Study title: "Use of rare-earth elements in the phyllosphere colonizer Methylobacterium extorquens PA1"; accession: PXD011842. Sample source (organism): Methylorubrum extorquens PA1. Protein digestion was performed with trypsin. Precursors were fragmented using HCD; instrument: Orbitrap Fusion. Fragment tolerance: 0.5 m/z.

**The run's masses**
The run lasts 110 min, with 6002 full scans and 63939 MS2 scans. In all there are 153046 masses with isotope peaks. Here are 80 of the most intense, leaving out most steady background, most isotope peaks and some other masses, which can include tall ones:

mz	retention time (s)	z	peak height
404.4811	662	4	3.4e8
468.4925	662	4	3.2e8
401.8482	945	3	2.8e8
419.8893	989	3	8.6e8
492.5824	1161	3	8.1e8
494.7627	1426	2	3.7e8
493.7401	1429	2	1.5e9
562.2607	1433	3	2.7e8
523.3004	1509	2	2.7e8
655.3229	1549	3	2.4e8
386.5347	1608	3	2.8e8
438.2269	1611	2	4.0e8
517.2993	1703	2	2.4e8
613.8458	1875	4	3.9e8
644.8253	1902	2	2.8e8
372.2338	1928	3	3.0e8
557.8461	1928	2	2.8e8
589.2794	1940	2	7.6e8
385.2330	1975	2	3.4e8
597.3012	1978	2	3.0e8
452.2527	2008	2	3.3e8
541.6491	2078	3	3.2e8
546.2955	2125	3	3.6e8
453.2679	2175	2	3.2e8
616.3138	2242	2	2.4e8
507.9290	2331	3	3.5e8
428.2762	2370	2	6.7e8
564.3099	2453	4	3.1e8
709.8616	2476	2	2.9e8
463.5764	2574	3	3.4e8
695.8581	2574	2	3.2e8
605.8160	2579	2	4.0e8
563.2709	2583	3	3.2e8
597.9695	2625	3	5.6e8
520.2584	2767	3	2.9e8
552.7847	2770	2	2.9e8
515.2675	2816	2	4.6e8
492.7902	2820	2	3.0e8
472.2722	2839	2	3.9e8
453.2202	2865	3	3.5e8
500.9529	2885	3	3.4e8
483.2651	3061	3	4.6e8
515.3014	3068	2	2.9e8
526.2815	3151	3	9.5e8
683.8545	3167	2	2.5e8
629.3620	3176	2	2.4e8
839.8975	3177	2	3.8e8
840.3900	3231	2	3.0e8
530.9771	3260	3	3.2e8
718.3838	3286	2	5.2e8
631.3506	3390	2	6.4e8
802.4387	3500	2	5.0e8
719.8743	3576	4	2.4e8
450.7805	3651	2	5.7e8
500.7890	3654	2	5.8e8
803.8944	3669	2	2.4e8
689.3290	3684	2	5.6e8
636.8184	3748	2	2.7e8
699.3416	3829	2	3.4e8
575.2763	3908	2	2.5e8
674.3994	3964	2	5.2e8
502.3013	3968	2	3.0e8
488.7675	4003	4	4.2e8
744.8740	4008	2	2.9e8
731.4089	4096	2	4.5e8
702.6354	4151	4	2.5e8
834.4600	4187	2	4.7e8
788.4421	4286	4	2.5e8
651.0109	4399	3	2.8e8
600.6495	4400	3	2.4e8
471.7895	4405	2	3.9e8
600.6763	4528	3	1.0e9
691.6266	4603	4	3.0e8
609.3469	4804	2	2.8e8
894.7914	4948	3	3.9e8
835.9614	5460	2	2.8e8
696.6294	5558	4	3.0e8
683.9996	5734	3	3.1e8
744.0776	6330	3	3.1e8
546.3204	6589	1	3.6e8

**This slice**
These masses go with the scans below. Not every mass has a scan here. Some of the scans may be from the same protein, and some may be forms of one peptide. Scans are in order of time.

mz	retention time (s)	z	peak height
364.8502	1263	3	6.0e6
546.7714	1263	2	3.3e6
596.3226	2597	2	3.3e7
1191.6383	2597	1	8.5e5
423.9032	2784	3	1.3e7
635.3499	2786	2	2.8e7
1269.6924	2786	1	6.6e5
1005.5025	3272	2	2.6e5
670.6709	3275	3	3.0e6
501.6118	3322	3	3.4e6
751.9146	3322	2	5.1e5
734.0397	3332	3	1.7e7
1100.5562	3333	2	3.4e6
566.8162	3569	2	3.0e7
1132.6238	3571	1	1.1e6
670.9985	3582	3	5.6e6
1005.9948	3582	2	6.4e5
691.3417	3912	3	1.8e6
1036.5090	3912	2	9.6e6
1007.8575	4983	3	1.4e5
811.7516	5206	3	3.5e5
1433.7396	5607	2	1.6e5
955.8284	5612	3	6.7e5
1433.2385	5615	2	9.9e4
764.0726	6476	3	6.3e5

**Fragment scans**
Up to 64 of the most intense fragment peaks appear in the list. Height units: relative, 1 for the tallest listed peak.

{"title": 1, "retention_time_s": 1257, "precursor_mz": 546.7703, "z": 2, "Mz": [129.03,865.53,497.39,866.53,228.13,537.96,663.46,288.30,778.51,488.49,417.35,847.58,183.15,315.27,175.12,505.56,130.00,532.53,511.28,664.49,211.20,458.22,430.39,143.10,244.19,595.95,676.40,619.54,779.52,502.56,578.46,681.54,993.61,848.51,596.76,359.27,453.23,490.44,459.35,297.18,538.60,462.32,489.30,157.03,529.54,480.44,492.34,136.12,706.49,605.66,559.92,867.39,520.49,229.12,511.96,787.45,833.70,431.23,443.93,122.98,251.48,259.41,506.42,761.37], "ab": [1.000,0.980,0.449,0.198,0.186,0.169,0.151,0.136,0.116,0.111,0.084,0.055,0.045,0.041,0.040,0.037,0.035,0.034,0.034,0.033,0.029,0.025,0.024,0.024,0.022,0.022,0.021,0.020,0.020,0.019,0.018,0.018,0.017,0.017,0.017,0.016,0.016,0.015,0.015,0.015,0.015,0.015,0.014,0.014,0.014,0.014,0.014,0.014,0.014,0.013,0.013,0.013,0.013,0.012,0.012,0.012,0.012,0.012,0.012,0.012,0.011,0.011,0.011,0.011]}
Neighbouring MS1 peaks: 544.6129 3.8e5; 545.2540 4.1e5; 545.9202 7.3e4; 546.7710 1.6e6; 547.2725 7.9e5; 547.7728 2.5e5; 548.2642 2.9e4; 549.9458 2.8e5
Ion assignments:
175.12	y1 +R
288.30	y2 +L
417.35	y3 +E
532.53	y4 +D
663.46	y5 +M
778.51	y6 +D
865.53	y7 +S
497.39	y8^2+ +K
228.13	b2 +VK
315.27	b3 +S
430.39	b4 +D
676.40	b6 +MD
847.58	y7-H2O
488.49	y8-H2O^2+
211.20	b2-NH3
537.96	prec-H2O^2+
664.49	y5 iso1
779.52	y6 iso1
866.53	y7 iso1
Peptide call: VKSDMDELR (very strong)

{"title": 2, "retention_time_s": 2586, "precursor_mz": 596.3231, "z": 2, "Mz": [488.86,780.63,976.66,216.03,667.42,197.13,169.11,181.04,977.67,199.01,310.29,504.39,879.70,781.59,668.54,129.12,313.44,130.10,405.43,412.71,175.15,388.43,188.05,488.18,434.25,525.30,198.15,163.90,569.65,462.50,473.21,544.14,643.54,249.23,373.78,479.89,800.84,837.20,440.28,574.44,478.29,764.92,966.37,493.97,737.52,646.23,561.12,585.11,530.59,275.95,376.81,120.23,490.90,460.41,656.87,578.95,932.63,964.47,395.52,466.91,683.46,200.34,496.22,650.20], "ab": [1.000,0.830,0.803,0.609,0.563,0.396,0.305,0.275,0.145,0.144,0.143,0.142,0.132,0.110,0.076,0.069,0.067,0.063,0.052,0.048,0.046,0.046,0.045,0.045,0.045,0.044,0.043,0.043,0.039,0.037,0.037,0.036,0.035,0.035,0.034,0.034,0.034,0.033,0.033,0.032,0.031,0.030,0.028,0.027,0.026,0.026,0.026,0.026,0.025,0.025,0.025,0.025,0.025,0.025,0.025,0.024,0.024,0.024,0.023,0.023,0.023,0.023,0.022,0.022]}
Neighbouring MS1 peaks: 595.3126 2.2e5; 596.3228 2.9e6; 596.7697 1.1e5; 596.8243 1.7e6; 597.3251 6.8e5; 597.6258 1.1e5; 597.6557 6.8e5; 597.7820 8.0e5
Ion assignments:
175.15	y1 +R
405.43	y3 +TE
504.39	y4 +V
667.42	y5 +Y
780.63	y6 +I
879.70	y7 +V
976.66	y8 +P
488.86	y8^2+
216.03	b2 +SQ
313.44	b3 +P
525.30	b5 +VI
199.01	b2-NH3
668.54	y5 iso1
781.59	y6 iso1
977.67	y8 iso1
Peptide call: SQPVIYVTER (very strong)

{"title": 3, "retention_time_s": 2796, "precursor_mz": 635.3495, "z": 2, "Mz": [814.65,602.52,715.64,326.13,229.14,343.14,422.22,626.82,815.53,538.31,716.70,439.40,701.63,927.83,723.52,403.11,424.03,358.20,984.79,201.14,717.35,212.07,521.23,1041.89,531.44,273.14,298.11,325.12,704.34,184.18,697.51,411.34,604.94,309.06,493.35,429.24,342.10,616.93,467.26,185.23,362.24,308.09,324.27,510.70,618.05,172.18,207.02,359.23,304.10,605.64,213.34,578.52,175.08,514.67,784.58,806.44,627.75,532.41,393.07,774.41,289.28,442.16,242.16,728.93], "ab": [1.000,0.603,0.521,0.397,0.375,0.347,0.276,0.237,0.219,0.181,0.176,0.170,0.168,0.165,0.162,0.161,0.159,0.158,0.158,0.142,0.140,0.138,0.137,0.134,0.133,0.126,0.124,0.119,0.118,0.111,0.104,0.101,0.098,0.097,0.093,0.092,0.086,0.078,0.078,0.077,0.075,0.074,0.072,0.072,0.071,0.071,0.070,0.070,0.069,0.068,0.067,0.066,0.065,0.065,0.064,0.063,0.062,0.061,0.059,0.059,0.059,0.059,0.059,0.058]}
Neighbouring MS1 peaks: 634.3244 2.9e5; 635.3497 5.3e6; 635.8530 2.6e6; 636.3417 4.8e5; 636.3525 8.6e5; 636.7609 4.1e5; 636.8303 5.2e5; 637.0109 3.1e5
Ion assignments:
531.44	y4
602.52	y5 +A
715.64	y6 +I
814.65	y7 +V
927.83	y8 +I
984.79	y9 +G
1041.89	y10 +G
578.52	y11^2+ +N
229.14	b2 +NN
343.14	b4 +GG
697.51	y6-H2O
212.07	b2-NH3
325.12	b4-H2O
326.13	b4-NH3
439.40	b5-NH3
538.31	b6-NH3
201.14	a2
626.82	prec-H2O^2+
532.41	y4 iso1
716.70	y6 iso1
815.53	y7 iso1
Peptide call: NNGGIVIAQVER (very strong)

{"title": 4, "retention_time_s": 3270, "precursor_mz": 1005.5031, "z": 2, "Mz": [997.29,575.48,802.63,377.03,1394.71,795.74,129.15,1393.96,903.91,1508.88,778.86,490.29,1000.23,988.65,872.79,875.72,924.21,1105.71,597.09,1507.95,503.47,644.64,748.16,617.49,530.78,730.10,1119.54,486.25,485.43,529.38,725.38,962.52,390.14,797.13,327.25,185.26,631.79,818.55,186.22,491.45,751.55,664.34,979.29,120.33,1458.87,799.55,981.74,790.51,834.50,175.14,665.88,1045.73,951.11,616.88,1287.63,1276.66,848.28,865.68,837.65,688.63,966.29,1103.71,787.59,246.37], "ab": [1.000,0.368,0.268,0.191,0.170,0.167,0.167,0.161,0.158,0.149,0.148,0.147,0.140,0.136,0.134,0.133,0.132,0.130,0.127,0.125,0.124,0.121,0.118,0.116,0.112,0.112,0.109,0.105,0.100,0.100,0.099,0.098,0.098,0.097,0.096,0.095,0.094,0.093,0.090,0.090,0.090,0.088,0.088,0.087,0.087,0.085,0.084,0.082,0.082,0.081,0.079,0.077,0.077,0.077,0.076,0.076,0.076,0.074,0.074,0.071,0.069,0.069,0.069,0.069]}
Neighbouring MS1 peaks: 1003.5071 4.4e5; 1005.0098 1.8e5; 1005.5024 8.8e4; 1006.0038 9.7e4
Ion assignments:
246.37	y2 +AR
575.48	y5 +SQN
688.63	y6 +I
802.63	y7 +N
1393.96	y13
1507.95	y14 +N
903.91	y17^2+ +GKL
503.47	b5
617.49	b6 +N
834.50	b8 +GC[Carbamidomethyl]
1045.73	y9-NH3
485.43	b5-H2O
Peptide call: FGGKLNGC[Carbamidomethyl]GGFINISQNAR (very strong)

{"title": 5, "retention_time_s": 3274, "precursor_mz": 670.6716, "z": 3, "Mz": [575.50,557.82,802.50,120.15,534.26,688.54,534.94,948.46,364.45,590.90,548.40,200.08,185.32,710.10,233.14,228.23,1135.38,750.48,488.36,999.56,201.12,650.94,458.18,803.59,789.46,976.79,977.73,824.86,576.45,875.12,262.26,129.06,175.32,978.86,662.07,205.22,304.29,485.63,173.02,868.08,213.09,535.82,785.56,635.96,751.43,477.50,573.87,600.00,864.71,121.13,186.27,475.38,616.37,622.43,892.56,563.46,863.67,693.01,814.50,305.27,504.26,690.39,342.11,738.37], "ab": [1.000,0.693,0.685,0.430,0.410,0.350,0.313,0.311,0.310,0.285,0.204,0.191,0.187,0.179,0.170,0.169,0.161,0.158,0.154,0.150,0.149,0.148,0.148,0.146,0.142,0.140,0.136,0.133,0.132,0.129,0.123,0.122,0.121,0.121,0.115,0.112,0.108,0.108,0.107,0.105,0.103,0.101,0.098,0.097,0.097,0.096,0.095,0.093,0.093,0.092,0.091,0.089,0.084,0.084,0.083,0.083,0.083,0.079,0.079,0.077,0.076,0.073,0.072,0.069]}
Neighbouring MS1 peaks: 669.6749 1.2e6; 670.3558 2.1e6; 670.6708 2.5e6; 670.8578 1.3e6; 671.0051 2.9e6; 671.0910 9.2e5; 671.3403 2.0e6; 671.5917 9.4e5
Same neutral mass as scan 4, in a different charge state and at about the same time. Shared peaks include that scan's y5, y6 and y7.
Ion assignments:
175.32	y1 +R
488.36	y4 +QNA
575.50	y5 +S
688.54	y6 +I
802.50	y7 +N
875.12	y16^2+
205.22	b2 +FG
262.26	b3 +G
948.46	b10
548.40	b11^2+ +F
662.07	b13^2+ +IN
228.23	y2-H2O
342.11	y3-H2O
785.56	y7-NH3
120.15	immonium F
576.45	y5 iso1
803.59	y7 iso1
Peptide call: FGGKLNGC[Carbamidomethyl]GGFINISQNAR (very strong)

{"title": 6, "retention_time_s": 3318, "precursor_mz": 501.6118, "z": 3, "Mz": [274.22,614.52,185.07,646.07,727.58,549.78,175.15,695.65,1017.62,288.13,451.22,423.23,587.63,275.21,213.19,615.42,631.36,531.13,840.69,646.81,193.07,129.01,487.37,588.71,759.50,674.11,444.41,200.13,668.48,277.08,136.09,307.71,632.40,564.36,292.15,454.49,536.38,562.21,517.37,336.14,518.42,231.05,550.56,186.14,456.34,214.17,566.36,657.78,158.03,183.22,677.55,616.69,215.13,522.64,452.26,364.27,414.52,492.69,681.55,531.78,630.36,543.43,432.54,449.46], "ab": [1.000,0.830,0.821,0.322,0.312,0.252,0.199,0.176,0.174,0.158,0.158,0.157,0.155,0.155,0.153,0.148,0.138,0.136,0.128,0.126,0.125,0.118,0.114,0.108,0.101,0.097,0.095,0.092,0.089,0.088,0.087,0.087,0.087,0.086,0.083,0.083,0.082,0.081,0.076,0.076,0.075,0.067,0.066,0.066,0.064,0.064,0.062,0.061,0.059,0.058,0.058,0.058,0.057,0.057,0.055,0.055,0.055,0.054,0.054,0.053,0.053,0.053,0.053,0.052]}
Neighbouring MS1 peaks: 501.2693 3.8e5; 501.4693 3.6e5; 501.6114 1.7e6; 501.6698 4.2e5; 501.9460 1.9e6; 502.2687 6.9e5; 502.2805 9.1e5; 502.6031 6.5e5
Ion assignments:
175.15	y1 +R
274.22	y2 +V
517.37	y4 +KD
614.52	y5 +P
307.71	y5^2+
727.58	y6 +L
364.27	y6^2+
840.69	y7 +L
531.13	y9^2+ +GY
646.07	y11^2+ +DD
695.65	y12^2+ +V
213.19	b2 +IV
185.07	a2
136.09	immonium Y
Peptide call: IVDDGYLLPKDVR (very strong)

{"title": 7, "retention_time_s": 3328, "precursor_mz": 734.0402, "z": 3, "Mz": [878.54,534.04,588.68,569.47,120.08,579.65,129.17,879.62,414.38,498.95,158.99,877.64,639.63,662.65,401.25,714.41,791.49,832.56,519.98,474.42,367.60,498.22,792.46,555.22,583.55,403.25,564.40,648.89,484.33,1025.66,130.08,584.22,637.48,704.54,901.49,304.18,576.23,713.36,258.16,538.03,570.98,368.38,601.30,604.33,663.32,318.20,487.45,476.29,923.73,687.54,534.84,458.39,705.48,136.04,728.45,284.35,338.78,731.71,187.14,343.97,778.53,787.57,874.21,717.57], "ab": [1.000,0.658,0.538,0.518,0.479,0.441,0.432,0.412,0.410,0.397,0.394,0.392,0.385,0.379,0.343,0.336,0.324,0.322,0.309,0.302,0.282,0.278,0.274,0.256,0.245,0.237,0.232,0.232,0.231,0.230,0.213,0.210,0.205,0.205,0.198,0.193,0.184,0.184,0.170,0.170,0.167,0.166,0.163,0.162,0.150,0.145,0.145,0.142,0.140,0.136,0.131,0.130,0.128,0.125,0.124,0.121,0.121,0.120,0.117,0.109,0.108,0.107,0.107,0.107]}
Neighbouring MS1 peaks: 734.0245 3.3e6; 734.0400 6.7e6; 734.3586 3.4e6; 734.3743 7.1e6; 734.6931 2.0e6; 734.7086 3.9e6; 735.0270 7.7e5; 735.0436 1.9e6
Ion assignments:
304.18	y2 +ER
403.25	y3 +V
474.42	y4 +A
637.48	y5 +Y
791.49	y7 +GP
878.54	y8 +S
1025.66	y9 +F
476.29	b4
704.54	b6 +EV
832.56	b7 +Q
538.03	b9^2+ +QN
588.68	b10^2+ +T
258.16	b2-H2O
458.39	b4-H2O
687.54	b6-NH3
728.45	prec-H2O^3+
120.08	immonium F
136.04	immonium Y
879.62	y8 iso1
Peptide call: KFVTEVQQNTFSGPYAVER (very strong)

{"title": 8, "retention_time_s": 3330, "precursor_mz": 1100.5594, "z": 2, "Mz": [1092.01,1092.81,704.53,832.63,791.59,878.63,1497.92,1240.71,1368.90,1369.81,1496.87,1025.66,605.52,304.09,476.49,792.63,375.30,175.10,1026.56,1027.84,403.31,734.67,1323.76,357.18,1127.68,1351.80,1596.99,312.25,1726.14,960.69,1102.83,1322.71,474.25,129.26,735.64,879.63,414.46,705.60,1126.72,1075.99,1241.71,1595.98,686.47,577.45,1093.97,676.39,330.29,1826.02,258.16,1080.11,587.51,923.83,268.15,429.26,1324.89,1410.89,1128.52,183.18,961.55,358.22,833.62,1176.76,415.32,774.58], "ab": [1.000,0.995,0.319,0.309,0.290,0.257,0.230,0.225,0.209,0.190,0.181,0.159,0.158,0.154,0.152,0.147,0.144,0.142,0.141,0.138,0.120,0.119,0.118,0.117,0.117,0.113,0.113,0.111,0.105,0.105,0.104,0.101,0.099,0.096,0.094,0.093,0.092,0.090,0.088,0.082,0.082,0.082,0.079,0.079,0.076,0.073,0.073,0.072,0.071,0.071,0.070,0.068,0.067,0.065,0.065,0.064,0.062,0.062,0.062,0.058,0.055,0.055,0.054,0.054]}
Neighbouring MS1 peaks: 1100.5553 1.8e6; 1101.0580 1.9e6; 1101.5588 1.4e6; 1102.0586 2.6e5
The same neutral mass as scan 7, in a different charge state and at about the same time. Recurring here: that scan's b4, b6, b7, y3, y7, y8 and y9.
Ion assignments:
403.31	y3 +VER
734.67	y6 +PYA
791.59	y7 +G
878.63	y8 +S
1025.66	y9 +F
1126.72	y10 +T
1240.71	y11 +N
1368.90	y12 +Q
1496.87	y13 +Q
1595.98	y14 +V
1826.02	y16 +TE
375.30	b3 +KFV
476.49	b4 +T
605.52	b5 +E
704.53	b6 +V
832.63	b7 +Q
960.69	b8 +Q
1322.71	b11 +NTF
774.58	y7-NH3
1351.80	y12-NH3
1027.84	y18-H2O^2+
587.51	b5-H2O
686.47	b6-H2O
577.45	a5
1092.01	prec-H2O^2+
705.60	b6 iso1
792.63	y7 iso1
833.62	b7 iso1
879.63	y8 iso1
961.55	b8 iso1
1241.71	y11 iso1
1369.81	y12 iso1
Peptide call: KFVTEVQQNTFSGPYAVER (very strong)

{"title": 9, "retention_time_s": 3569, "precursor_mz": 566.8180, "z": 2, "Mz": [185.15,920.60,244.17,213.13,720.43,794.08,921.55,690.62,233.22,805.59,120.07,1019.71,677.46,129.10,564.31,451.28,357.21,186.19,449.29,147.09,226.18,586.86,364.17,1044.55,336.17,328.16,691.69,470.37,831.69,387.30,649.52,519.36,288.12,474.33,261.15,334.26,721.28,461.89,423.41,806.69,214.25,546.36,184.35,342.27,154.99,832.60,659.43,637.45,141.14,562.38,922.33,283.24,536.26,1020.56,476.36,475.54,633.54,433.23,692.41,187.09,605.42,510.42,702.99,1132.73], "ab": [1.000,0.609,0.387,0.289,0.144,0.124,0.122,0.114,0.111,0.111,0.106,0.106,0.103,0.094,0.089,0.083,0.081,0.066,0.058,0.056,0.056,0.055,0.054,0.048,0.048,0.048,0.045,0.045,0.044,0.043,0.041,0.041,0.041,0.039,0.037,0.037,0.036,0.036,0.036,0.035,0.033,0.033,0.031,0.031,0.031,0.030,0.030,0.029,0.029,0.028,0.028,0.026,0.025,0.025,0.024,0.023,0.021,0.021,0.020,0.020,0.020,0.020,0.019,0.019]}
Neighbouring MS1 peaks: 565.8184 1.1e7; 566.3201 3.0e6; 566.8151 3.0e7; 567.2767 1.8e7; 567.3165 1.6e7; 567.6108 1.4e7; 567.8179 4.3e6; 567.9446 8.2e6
Compared with scan 6, this peptide measures about 370.19 Da lighter. Recurring here: scan 6's b2. Shifted by that mass: that scan's y4 to 147.09 (y1 here), y5 to 244.17 (y2 here), y6 to 357.21 (y3 here), y7 to 470.37 (y4 here).
Ion assignments:
147.09	y1 +K
244.17	y2 +P
357.21	y3 +L
470.37	y4 +L
633.54	y5 +Y
690.62	y6 +G
805.59	y7 +D
920.60	y8 +D
1019.71	y9 +V
213.13	b2 +IV
328.16	b3 +D
129.10	y1-H2O
226.18	y2-H2O
185.15	a2
691.69	y6 iso1
806.69	y7 iso1
921.55	y8 iso1
1020.56	y9 iso1
Peptide call: IVDDGYLLPK (very strong)

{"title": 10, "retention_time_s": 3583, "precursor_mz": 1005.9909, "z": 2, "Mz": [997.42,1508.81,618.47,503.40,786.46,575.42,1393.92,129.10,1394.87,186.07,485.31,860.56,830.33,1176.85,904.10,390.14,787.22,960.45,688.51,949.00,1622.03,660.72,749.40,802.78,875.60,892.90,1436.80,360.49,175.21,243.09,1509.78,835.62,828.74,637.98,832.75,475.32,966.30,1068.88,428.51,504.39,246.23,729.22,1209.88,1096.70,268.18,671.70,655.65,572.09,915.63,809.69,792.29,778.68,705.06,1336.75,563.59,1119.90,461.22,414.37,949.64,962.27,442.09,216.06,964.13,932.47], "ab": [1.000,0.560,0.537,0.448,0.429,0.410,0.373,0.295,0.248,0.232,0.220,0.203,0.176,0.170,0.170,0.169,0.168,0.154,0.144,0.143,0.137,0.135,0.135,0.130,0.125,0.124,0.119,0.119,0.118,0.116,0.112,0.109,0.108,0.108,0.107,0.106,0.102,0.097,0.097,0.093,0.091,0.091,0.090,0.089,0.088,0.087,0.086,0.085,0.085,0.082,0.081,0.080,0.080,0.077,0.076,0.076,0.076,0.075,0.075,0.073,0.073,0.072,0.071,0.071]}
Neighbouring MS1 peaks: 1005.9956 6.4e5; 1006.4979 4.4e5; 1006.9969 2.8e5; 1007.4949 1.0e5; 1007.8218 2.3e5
Compared with scan 5, the neutral mass is about 0.97 Da heavier. Recurring here: scan 5's y1, y5 and y6.
Ion assignments:
175.21	y1 +R
246.23	y2 +A
360.49	y3 +N
575.42	y5 +SQ
688.51	y6 +I
915.63	y8 +IN
1119.90	y10 +GF
1176.85	y11 +G
1336.75	y12 +C[Carbamidomethyl]
1393.92	y13 +G
1508.81	y14 +N[Deamidated]
1622.03	y15 +L
904.10	y17^2+ +GK
390.14	b4
503.40	b5 +L
618.47	b6 +N[Deamidated]
835.62	b8 +GC[Carbamidomethyl]
949.64	b10 +GG
1096.70	b11 +F
1209.88	b12 +I
1436.80	b14 +NI
485.31	b5-H2O
475.32	a5 or b10^2+
802.78	y7 or y15-H2O^2+
875.60	y16^2+ or b9-NH3
997.42	prec-H2O^2+
504.39	b5 iso1
1394.87	y13 iso1
1509.78	y14 iso1
Peptide call: FGGKLN[Deamidated]GC[Carbamidomethyl]GGFINISQNAR (very strong)

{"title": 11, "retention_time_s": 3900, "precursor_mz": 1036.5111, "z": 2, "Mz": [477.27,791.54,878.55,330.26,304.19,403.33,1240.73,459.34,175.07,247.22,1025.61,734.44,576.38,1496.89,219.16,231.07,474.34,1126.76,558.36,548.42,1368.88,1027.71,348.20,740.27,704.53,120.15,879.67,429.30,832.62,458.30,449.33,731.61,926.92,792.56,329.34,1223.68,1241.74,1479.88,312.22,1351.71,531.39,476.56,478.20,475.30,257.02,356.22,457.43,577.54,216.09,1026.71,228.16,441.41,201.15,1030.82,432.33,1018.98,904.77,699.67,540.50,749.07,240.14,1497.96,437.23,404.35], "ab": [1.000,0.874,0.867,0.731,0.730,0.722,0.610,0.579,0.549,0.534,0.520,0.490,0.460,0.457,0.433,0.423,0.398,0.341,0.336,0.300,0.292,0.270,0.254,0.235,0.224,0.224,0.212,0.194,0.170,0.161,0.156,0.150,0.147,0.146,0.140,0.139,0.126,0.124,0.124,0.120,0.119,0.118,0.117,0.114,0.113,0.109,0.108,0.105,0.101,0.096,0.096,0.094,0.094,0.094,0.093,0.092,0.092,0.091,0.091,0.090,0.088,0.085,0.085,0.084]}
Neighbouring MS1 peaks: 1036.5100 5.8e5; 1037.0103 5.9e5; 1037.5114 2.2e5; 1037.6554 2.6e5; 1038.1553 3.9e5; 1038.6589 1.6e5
Compared with scan 7, this peptide measures about 128.09 Da lighter. The peaks in common include scan 7's y2, y3, y4, y7, y8 and y9. Moved by the same mass: that scan's b4 to 348.20 (b3 here), b6 to 576.38 (b5 here), b7 to 704.53 (b6 here).
Ion assignments:
175.07	y1 +R
304.19	y2 +E
403.33	y3 +V
474.34	y4 +A
734.44	y6 +PY
791.54	y7 +G
878.55	y8 +S
1025.61	y9 +F
1126.76	y10 +T
1240.73	y11 +N
1368.88	y12 +Q
1496.89	y13 +Q
749.07	y13^2+
247.22	b2 +FV
348.20	b3 +T
477.27	b4 +E
576.38	b5 +V
704.53	b6 +Q
832.62	b7 +Q
457.43	y4-NH3
1223.68	y11-NH3
1351.71	y12-NH3
1479.88	y13-NH3
330.26	b3-H2O
459.34	b4-H2O
558.36	b5-H2O
219.16	a2
449.33	a4
548.42	a5
1027.71	prec-H2O^2+
404.35	y3 iso1
475.30	y4 iso1
478.20	b4 iso1
577.54	b5 iso1
792.56	y7 iso1
879.67	y8 iso1
1026.71	y9 iso1
1241.74	y11 iso1
1497.96	y13 iso1
Peptide call: FVTEVQQNTFSGPYAVER (very strong)

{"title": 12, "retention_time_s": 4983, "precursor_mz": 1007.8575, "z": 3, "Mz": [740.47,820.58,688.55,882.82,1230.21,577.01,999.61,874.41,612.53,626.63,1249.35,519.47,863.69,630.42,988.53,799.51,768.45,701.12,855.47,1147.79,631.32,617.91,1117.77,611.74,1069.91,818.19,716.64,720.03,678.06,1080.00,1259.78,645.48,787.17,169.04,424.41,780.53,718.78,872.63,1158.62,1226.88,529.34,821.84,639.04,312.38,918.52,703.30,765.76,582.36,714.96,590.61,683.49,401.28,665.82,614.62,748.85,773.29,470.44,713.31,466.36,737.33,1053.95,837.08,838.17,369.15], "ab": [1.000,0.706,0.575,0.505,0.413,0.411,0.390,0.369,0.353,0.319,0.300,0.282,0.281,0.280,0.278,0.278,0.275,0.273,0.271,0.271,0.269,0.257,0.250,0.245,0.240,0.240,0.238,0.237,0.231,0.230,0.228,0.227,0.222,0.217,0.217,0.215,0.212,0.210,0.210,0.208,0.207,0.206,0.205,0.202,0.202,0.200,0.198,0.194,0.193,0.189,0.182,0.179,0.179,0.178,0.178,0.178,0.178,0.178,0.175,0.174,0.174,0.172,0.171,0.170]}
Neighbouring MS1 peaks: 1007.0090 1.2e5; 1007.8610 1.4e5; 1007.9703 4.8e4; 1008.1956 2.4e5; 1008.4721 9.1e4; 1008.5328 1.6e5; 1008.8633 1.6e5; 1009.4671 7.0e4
Ion assignments:
519.47	y4
590.61	y5 +A
863.69	y8 +SSV
1259.78	y12
688.55	b6
1053.95	b10
577.01	b11^2+ +V
626.63	b12^2+ +V
683.49	b13^2+ +N
818.19	b16^2+ +LGV
Peptide call: RAAFELPPNGVVNLGVGAPEGISSVANEEK (strong)

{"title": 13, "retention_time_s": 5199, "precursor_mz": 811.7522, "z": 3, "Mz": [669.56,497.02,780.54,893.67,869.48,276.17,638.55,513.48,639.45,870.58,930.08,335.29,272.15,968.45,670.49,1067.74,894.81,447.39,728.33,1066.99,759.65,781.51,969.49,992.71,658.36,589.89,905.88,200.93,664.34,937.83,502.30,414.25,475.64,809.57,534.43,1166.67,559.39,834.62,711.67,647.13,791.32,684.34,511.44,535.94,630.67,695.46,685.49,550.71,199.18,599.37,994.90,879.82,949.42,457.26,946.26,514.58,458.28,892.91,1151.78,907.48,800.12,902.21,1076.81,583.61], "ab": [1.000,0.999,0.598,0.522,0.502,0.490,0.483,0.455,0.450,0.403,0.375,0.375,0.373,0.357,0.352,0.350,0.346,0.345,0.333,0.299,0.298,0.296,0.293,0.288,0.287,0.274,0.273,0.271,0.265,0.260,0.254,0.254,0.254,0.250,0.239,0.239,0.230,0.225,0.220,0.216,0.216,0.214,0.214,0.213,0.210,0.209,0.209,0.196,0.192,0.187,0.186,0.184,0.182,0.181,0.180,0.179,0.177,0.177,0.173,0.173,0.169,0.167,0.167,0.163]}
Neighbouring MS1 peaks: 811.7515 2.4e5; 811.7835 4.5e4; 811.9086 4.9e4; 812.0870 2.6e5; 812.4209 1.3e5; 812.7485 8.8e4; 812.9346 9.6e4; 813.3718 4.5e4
Ion assignments:
669.56	y5
335.29	y5^2+
869.48	y7 +AE
968.45	y8 +V
1067.74	y9 +V
534.43	y9^2+
1166.67	y10 +V
589.89	y15^3+
414.25	b3 +[Carbamyl]-DVR
513.48	b4 +V
780.54	b7 +PGI
893.67	b8 +L
447.39	b8^2+
992.71	b9 +V
497.02	b9^2+
684.34	b12^2+ +DC[Carbamidomethyl]V
809.57	b15-H2O^2+
514.58	b4 iso1
670.49	y5 iso1
781.51	b7 iso1
894.81	b8 iso1
Peptide call: [Carbamyl]-DVRVPGILVDC[Carbamidomethyl]VVVAEPEMHR (weak)

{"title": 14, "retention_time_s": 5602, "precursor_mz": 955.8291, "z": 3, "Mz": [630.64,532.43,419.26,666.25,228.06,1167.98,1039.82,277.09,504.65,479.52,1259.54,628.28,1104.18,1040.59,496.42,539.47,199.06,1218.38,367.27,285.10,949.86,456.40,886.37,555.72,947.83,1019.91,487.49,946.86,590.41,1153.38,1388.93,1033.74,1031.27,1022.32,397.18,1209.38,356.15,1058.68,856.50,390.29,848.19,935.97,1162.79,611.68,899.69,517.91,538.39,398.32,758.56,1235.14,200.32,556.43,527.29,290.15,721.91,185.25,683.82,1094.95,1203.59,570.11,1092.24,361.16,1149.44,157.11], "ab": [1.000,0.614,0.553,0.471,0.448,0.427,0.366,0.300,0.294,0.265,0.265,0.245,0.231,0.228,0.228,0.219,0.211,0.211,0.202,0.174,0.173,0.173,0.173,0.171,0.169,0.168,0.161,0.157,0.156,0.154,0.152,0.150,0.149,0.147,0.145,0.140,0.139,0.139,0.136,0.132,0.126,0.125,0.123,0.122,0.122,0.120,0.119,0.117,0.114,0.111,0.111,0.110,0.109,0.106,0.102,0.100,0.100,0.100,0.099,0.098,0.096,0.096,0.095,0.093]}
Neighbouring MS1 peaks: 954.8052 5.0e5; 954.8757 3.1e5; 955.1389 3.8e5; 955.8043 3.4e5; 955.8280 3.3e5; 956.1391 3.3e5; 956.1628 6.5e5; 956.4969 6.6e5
Compared with scan 12, the neutral mass is about 156.09 Da lighter. Recurring here: scan 12's y5 and y12. Shifted by that mass: that scan's b6 to 532.43 (b5 here).
Ion assignments:
590.41	y5
1033.74	y10
1162.79	y11 +E
1259.54	y12 +P
630.64	y12^2+
666.25	y13^2+ +A
886.37	y18^2+
935.97	y19^2+ +V
1167.98	y24^2+
290.15	b3 +AAF
419.26	b4 +E
532.43	b5 +L
1388.93	y28-H2O^2+
Peptide call: AAFELPPNGVVNLGVGAPEGISSVANEEK (strong)

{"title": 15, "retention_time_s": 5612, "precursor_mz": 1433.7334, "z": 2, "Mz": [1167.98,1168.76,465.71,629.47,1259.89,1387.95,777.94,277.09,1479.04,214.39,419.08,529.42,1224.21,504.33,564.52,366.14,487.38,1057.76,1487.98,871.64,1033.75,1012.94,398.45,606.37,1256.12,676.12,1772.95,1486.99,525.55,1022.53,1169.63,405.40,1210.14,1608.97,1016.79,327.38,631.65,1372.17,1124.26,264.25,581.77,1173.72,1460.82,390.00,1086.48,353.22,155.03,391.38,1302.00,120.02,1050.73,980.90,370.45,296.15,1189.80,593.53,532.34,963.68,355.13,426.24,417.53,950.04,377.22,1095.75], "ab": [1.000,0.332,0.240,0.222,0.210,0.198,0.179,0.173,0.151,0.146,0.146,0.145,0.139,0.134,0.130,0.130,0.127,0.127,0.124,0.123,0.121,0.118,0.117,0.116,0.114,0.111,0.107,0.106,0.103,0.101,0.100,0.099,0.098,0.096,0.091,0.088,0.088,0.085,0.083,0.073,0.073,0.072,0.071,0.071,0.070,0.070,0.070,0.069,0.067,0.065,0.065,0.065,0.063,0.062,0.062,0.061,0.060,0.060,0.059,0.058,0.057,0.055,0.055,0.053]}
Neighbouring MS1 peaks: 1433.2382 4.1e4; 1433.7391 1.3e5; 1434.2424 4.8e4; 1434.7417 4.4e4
Ion assignments:
405.40	y3 +EEK
1033.75	y10
1259.89	y12 +PE
1387.95	y14 +GA
1486.99	y15 +V
1167.98	y24^2+
1224.21	y25^2+ +L
532.34	b5
629.47	b6 +P
1095.75	b11
1479.04	b15
1016.79	y10-NH3
1460.82	b15-H2O
391.38	a4
504.33	a5
Peptide call: AAFELPPNGVVNLGVGAPEGISSVANEEK with an M+1 precursor (very weak) / AAFELPPN[Deamidated]GVVNLGVGAPEGISSVANEEK (very weak) / AAFELPPNGVVN[Deamidated]LGVGAPEGISSVANEEK (very weak)
Deamidation and a 13C precursor both add about 1 Da.

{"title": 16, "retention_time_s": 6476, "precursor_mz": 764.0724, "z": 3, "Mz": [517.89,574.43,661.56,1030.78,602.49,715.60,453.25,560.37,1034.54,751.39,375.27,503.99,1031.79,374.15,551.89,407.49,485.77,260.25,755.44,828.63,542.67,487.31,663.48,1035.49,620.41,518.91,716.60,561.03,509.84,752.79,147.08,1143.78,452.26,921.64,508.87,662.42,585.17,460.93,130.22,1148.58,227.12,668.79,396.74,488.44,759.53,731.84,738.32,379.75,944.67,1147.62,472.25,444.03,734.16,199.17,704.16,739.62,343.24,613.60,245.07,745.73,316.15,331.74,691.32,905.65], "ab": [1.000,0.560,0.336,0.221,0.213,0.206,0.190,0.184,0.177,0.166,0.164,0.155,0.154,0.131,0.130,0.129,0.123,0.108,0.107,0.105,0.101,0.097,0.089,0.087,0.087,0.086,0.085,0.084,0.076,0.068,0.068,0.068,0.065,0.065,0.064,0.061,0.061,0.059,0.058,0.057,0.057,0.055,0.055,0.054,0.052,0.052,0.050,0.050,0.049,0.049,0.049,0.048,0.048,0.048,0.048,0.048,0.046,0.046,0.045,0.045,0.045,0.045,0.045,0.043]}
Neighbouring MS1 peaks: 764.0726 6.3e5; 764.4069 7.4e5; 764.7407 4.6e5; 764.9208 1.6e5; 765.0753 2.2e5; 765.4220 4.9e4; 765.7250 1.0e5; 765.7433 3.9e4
Ion assignments:
147.08	y1 +K
260.25	y2 +L
375.27	y3 +D
602.49	y5 +NL
715.60	y6 +L
828.63	y7 +L
1030.78	y9 +SD
1143.78	y10 +I
661.56	b5
905.65	b7 +PM[Oxidation]
453.25	b7^2+
1034.54	b8 +E
517.89	b8^2+
1147.62	b9 +L
574.43	b9^2+
130.22	y1-NH3
662.42	b5 iso1
716.60	y6 iso1
1031.79	y9 iso1
1035.49	b8 iso1
Peptide call: IFREDPM[Oxidation]ELISDLLNLDLK (very strong)

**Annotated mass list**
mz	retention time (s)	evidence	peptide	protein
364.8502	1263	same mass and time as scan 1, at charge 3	VKSDMDELR	Acyl CoA:acetate/3-ketoacid CoA transferase (A0A1P8QV87)
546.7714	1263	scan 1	VKSDMDELR	Acyl CoA:acetate/3-ketoacid CoA transferase (A0A1P8QV87)
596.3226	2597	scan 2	SQPVIYVTER	Acyl CoA:acetate/3-ketoacid CoA transferase (A0A1P8QV87)
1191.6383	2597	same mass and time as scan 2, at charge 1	SQPVIYVTER	Acyl CoA:acetate/3-ketoacid CoA transferase (A0A1P8QV87)
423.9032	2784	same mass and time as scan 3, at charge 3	NNGGIVIAQVER	Acyl CoA:acetate/3-ketoacid CoA transferase (A0A1P8QV87)
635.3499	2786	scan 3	NNGGIVIAQVER	Acyl CoA:acetate/3-ketoacid CoA transferase (A0A1P8QV87)
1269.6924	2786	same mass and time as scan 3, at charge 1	NNGGIVIAQVER	Acyl CoA:acetate/3-ketoacid CoA transferase (A0A1P8QV87)
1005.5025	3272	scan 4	FGGKLNGC[Carbamidomethyl]GGFINISQNAR	Acyl CoA:acetate/3-ketoacid CoA transferase (A0A1P8QV87)
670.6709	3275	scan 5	FGGKLNGC[Carbamidomethyl]GGFINISQNAR	Acyl CoA:acetate/3-ketoacid CoA transferase (A0A1P8QV87)
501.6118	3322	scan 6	IVDDGYLLPKDVR	Acyl CoA:acetate/3-ketoacid CoA transferase (A0A1P8QV87)
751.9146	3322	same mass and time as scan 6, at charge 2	IVDDGYLLPKDVR	Acyl CoA:acetate/3-ketoacid CoA transferase (A0A1P8QV87)
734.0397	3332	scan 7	KFVTEVQQNTFSGPYAVER	Acyl CoA:acetate/3-ketoacid CoA transferase (A0A1P8QV87)
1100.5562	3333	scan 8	KFVTEVQQNTFSGPYAVER	Acyl CoA:acetate/3-ketoacid CoA transferase (A0A1P8QV87)
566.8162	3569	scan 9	IVDDGYLLPK	Acyl CoA:acetate/3-ketoacid CoA transferase (A0A1P8QV87)
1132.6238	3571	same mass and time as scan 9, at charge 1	IVDDGYLLPK	Acyl CoA:acetate/3-ketoacid CoA transferase (A0A1P8QV87)
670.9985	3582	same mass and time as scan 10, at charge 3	FGGKLN[Deamidated]GC[Carbamidomethyl]GGFINISQNAR	Acyl CoA:acetate/3-ketoacid CoA transferase (A0A1P8QV87)
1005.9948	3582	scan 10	FGGKLN[Deamidated]GC[Carbamidomethyl]GGFINISQNAR	Acyl CoA:acetate/3-ketoacid CoA transferase (A0A1P8QV87)
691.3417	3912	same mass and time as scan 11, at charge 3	FVTEVQQNTFSGPYAVER	Acyl CoA:acetate/3-ketoacid CoA transferase (A0A1P8QV87)
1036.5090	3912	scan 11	FVTEVQQNTFSGPYAVER	Acyl CoA:acetate/3-ketoacid CoA transferase (A0A1P8QV87)
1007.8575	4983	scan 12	RAAFELPPNGVVNLGVGAPEGISSVANEEK	Acyl CoA:acetate/3-ketoacid CoA transferase (A0A1P8QV87)
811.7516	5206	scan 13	[Carbamyl]-DVRVPGILVDC[Carbamidomethyl]VVVAEPEMHR (uncertain)	Acyl CoA:acetate/3-ketoacid CoA transferase (A0A1P8QV87), if the peptide is right
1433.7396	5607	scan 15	AAFELPPNGVVNLGVGAPEGISSVANEEK with an M+1 precursor (only a guess)	Acyl CoA:acetate/3-ketoacid CoA transferase (A0A1P8QV87), if the peptide is right
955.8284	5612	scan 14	AAFELPPNGVVNLGVGAPEGISSVANEEK	Acyl CoA:acetate/3-ketoacid CoA transferase (A0A1P8QV87)
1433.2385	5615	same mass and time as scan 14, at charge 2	AAFELPPNGVVNLGVGAPEGISSVANEEK	Acyl CoA:acetate/3-ketoacid CoA transferase (A0A1P8QV87)
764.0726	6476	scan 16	IFREDPM[Oxidation]ELISDLLNLDLK	Acyl CoA:acetate/3-ketoacid CoA transferase (A0A1P8QV87)

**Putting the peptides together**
- Scans 1, 2, 3, 4, 5, 6, 7, 8, 9, 10, 11, 12, 14 and 16: 11 peptides of Acyl CoA:acetate/3-ketoacid CoA transferase (KEC54_11815, A0A1P8QV87, Methylorubrum extorquens). These scans cover residues 207-231, 285-314, 383-401, 433-461, 506-524 and 547-555 of its 660 residues. Scans 13 and 15 may belong here too.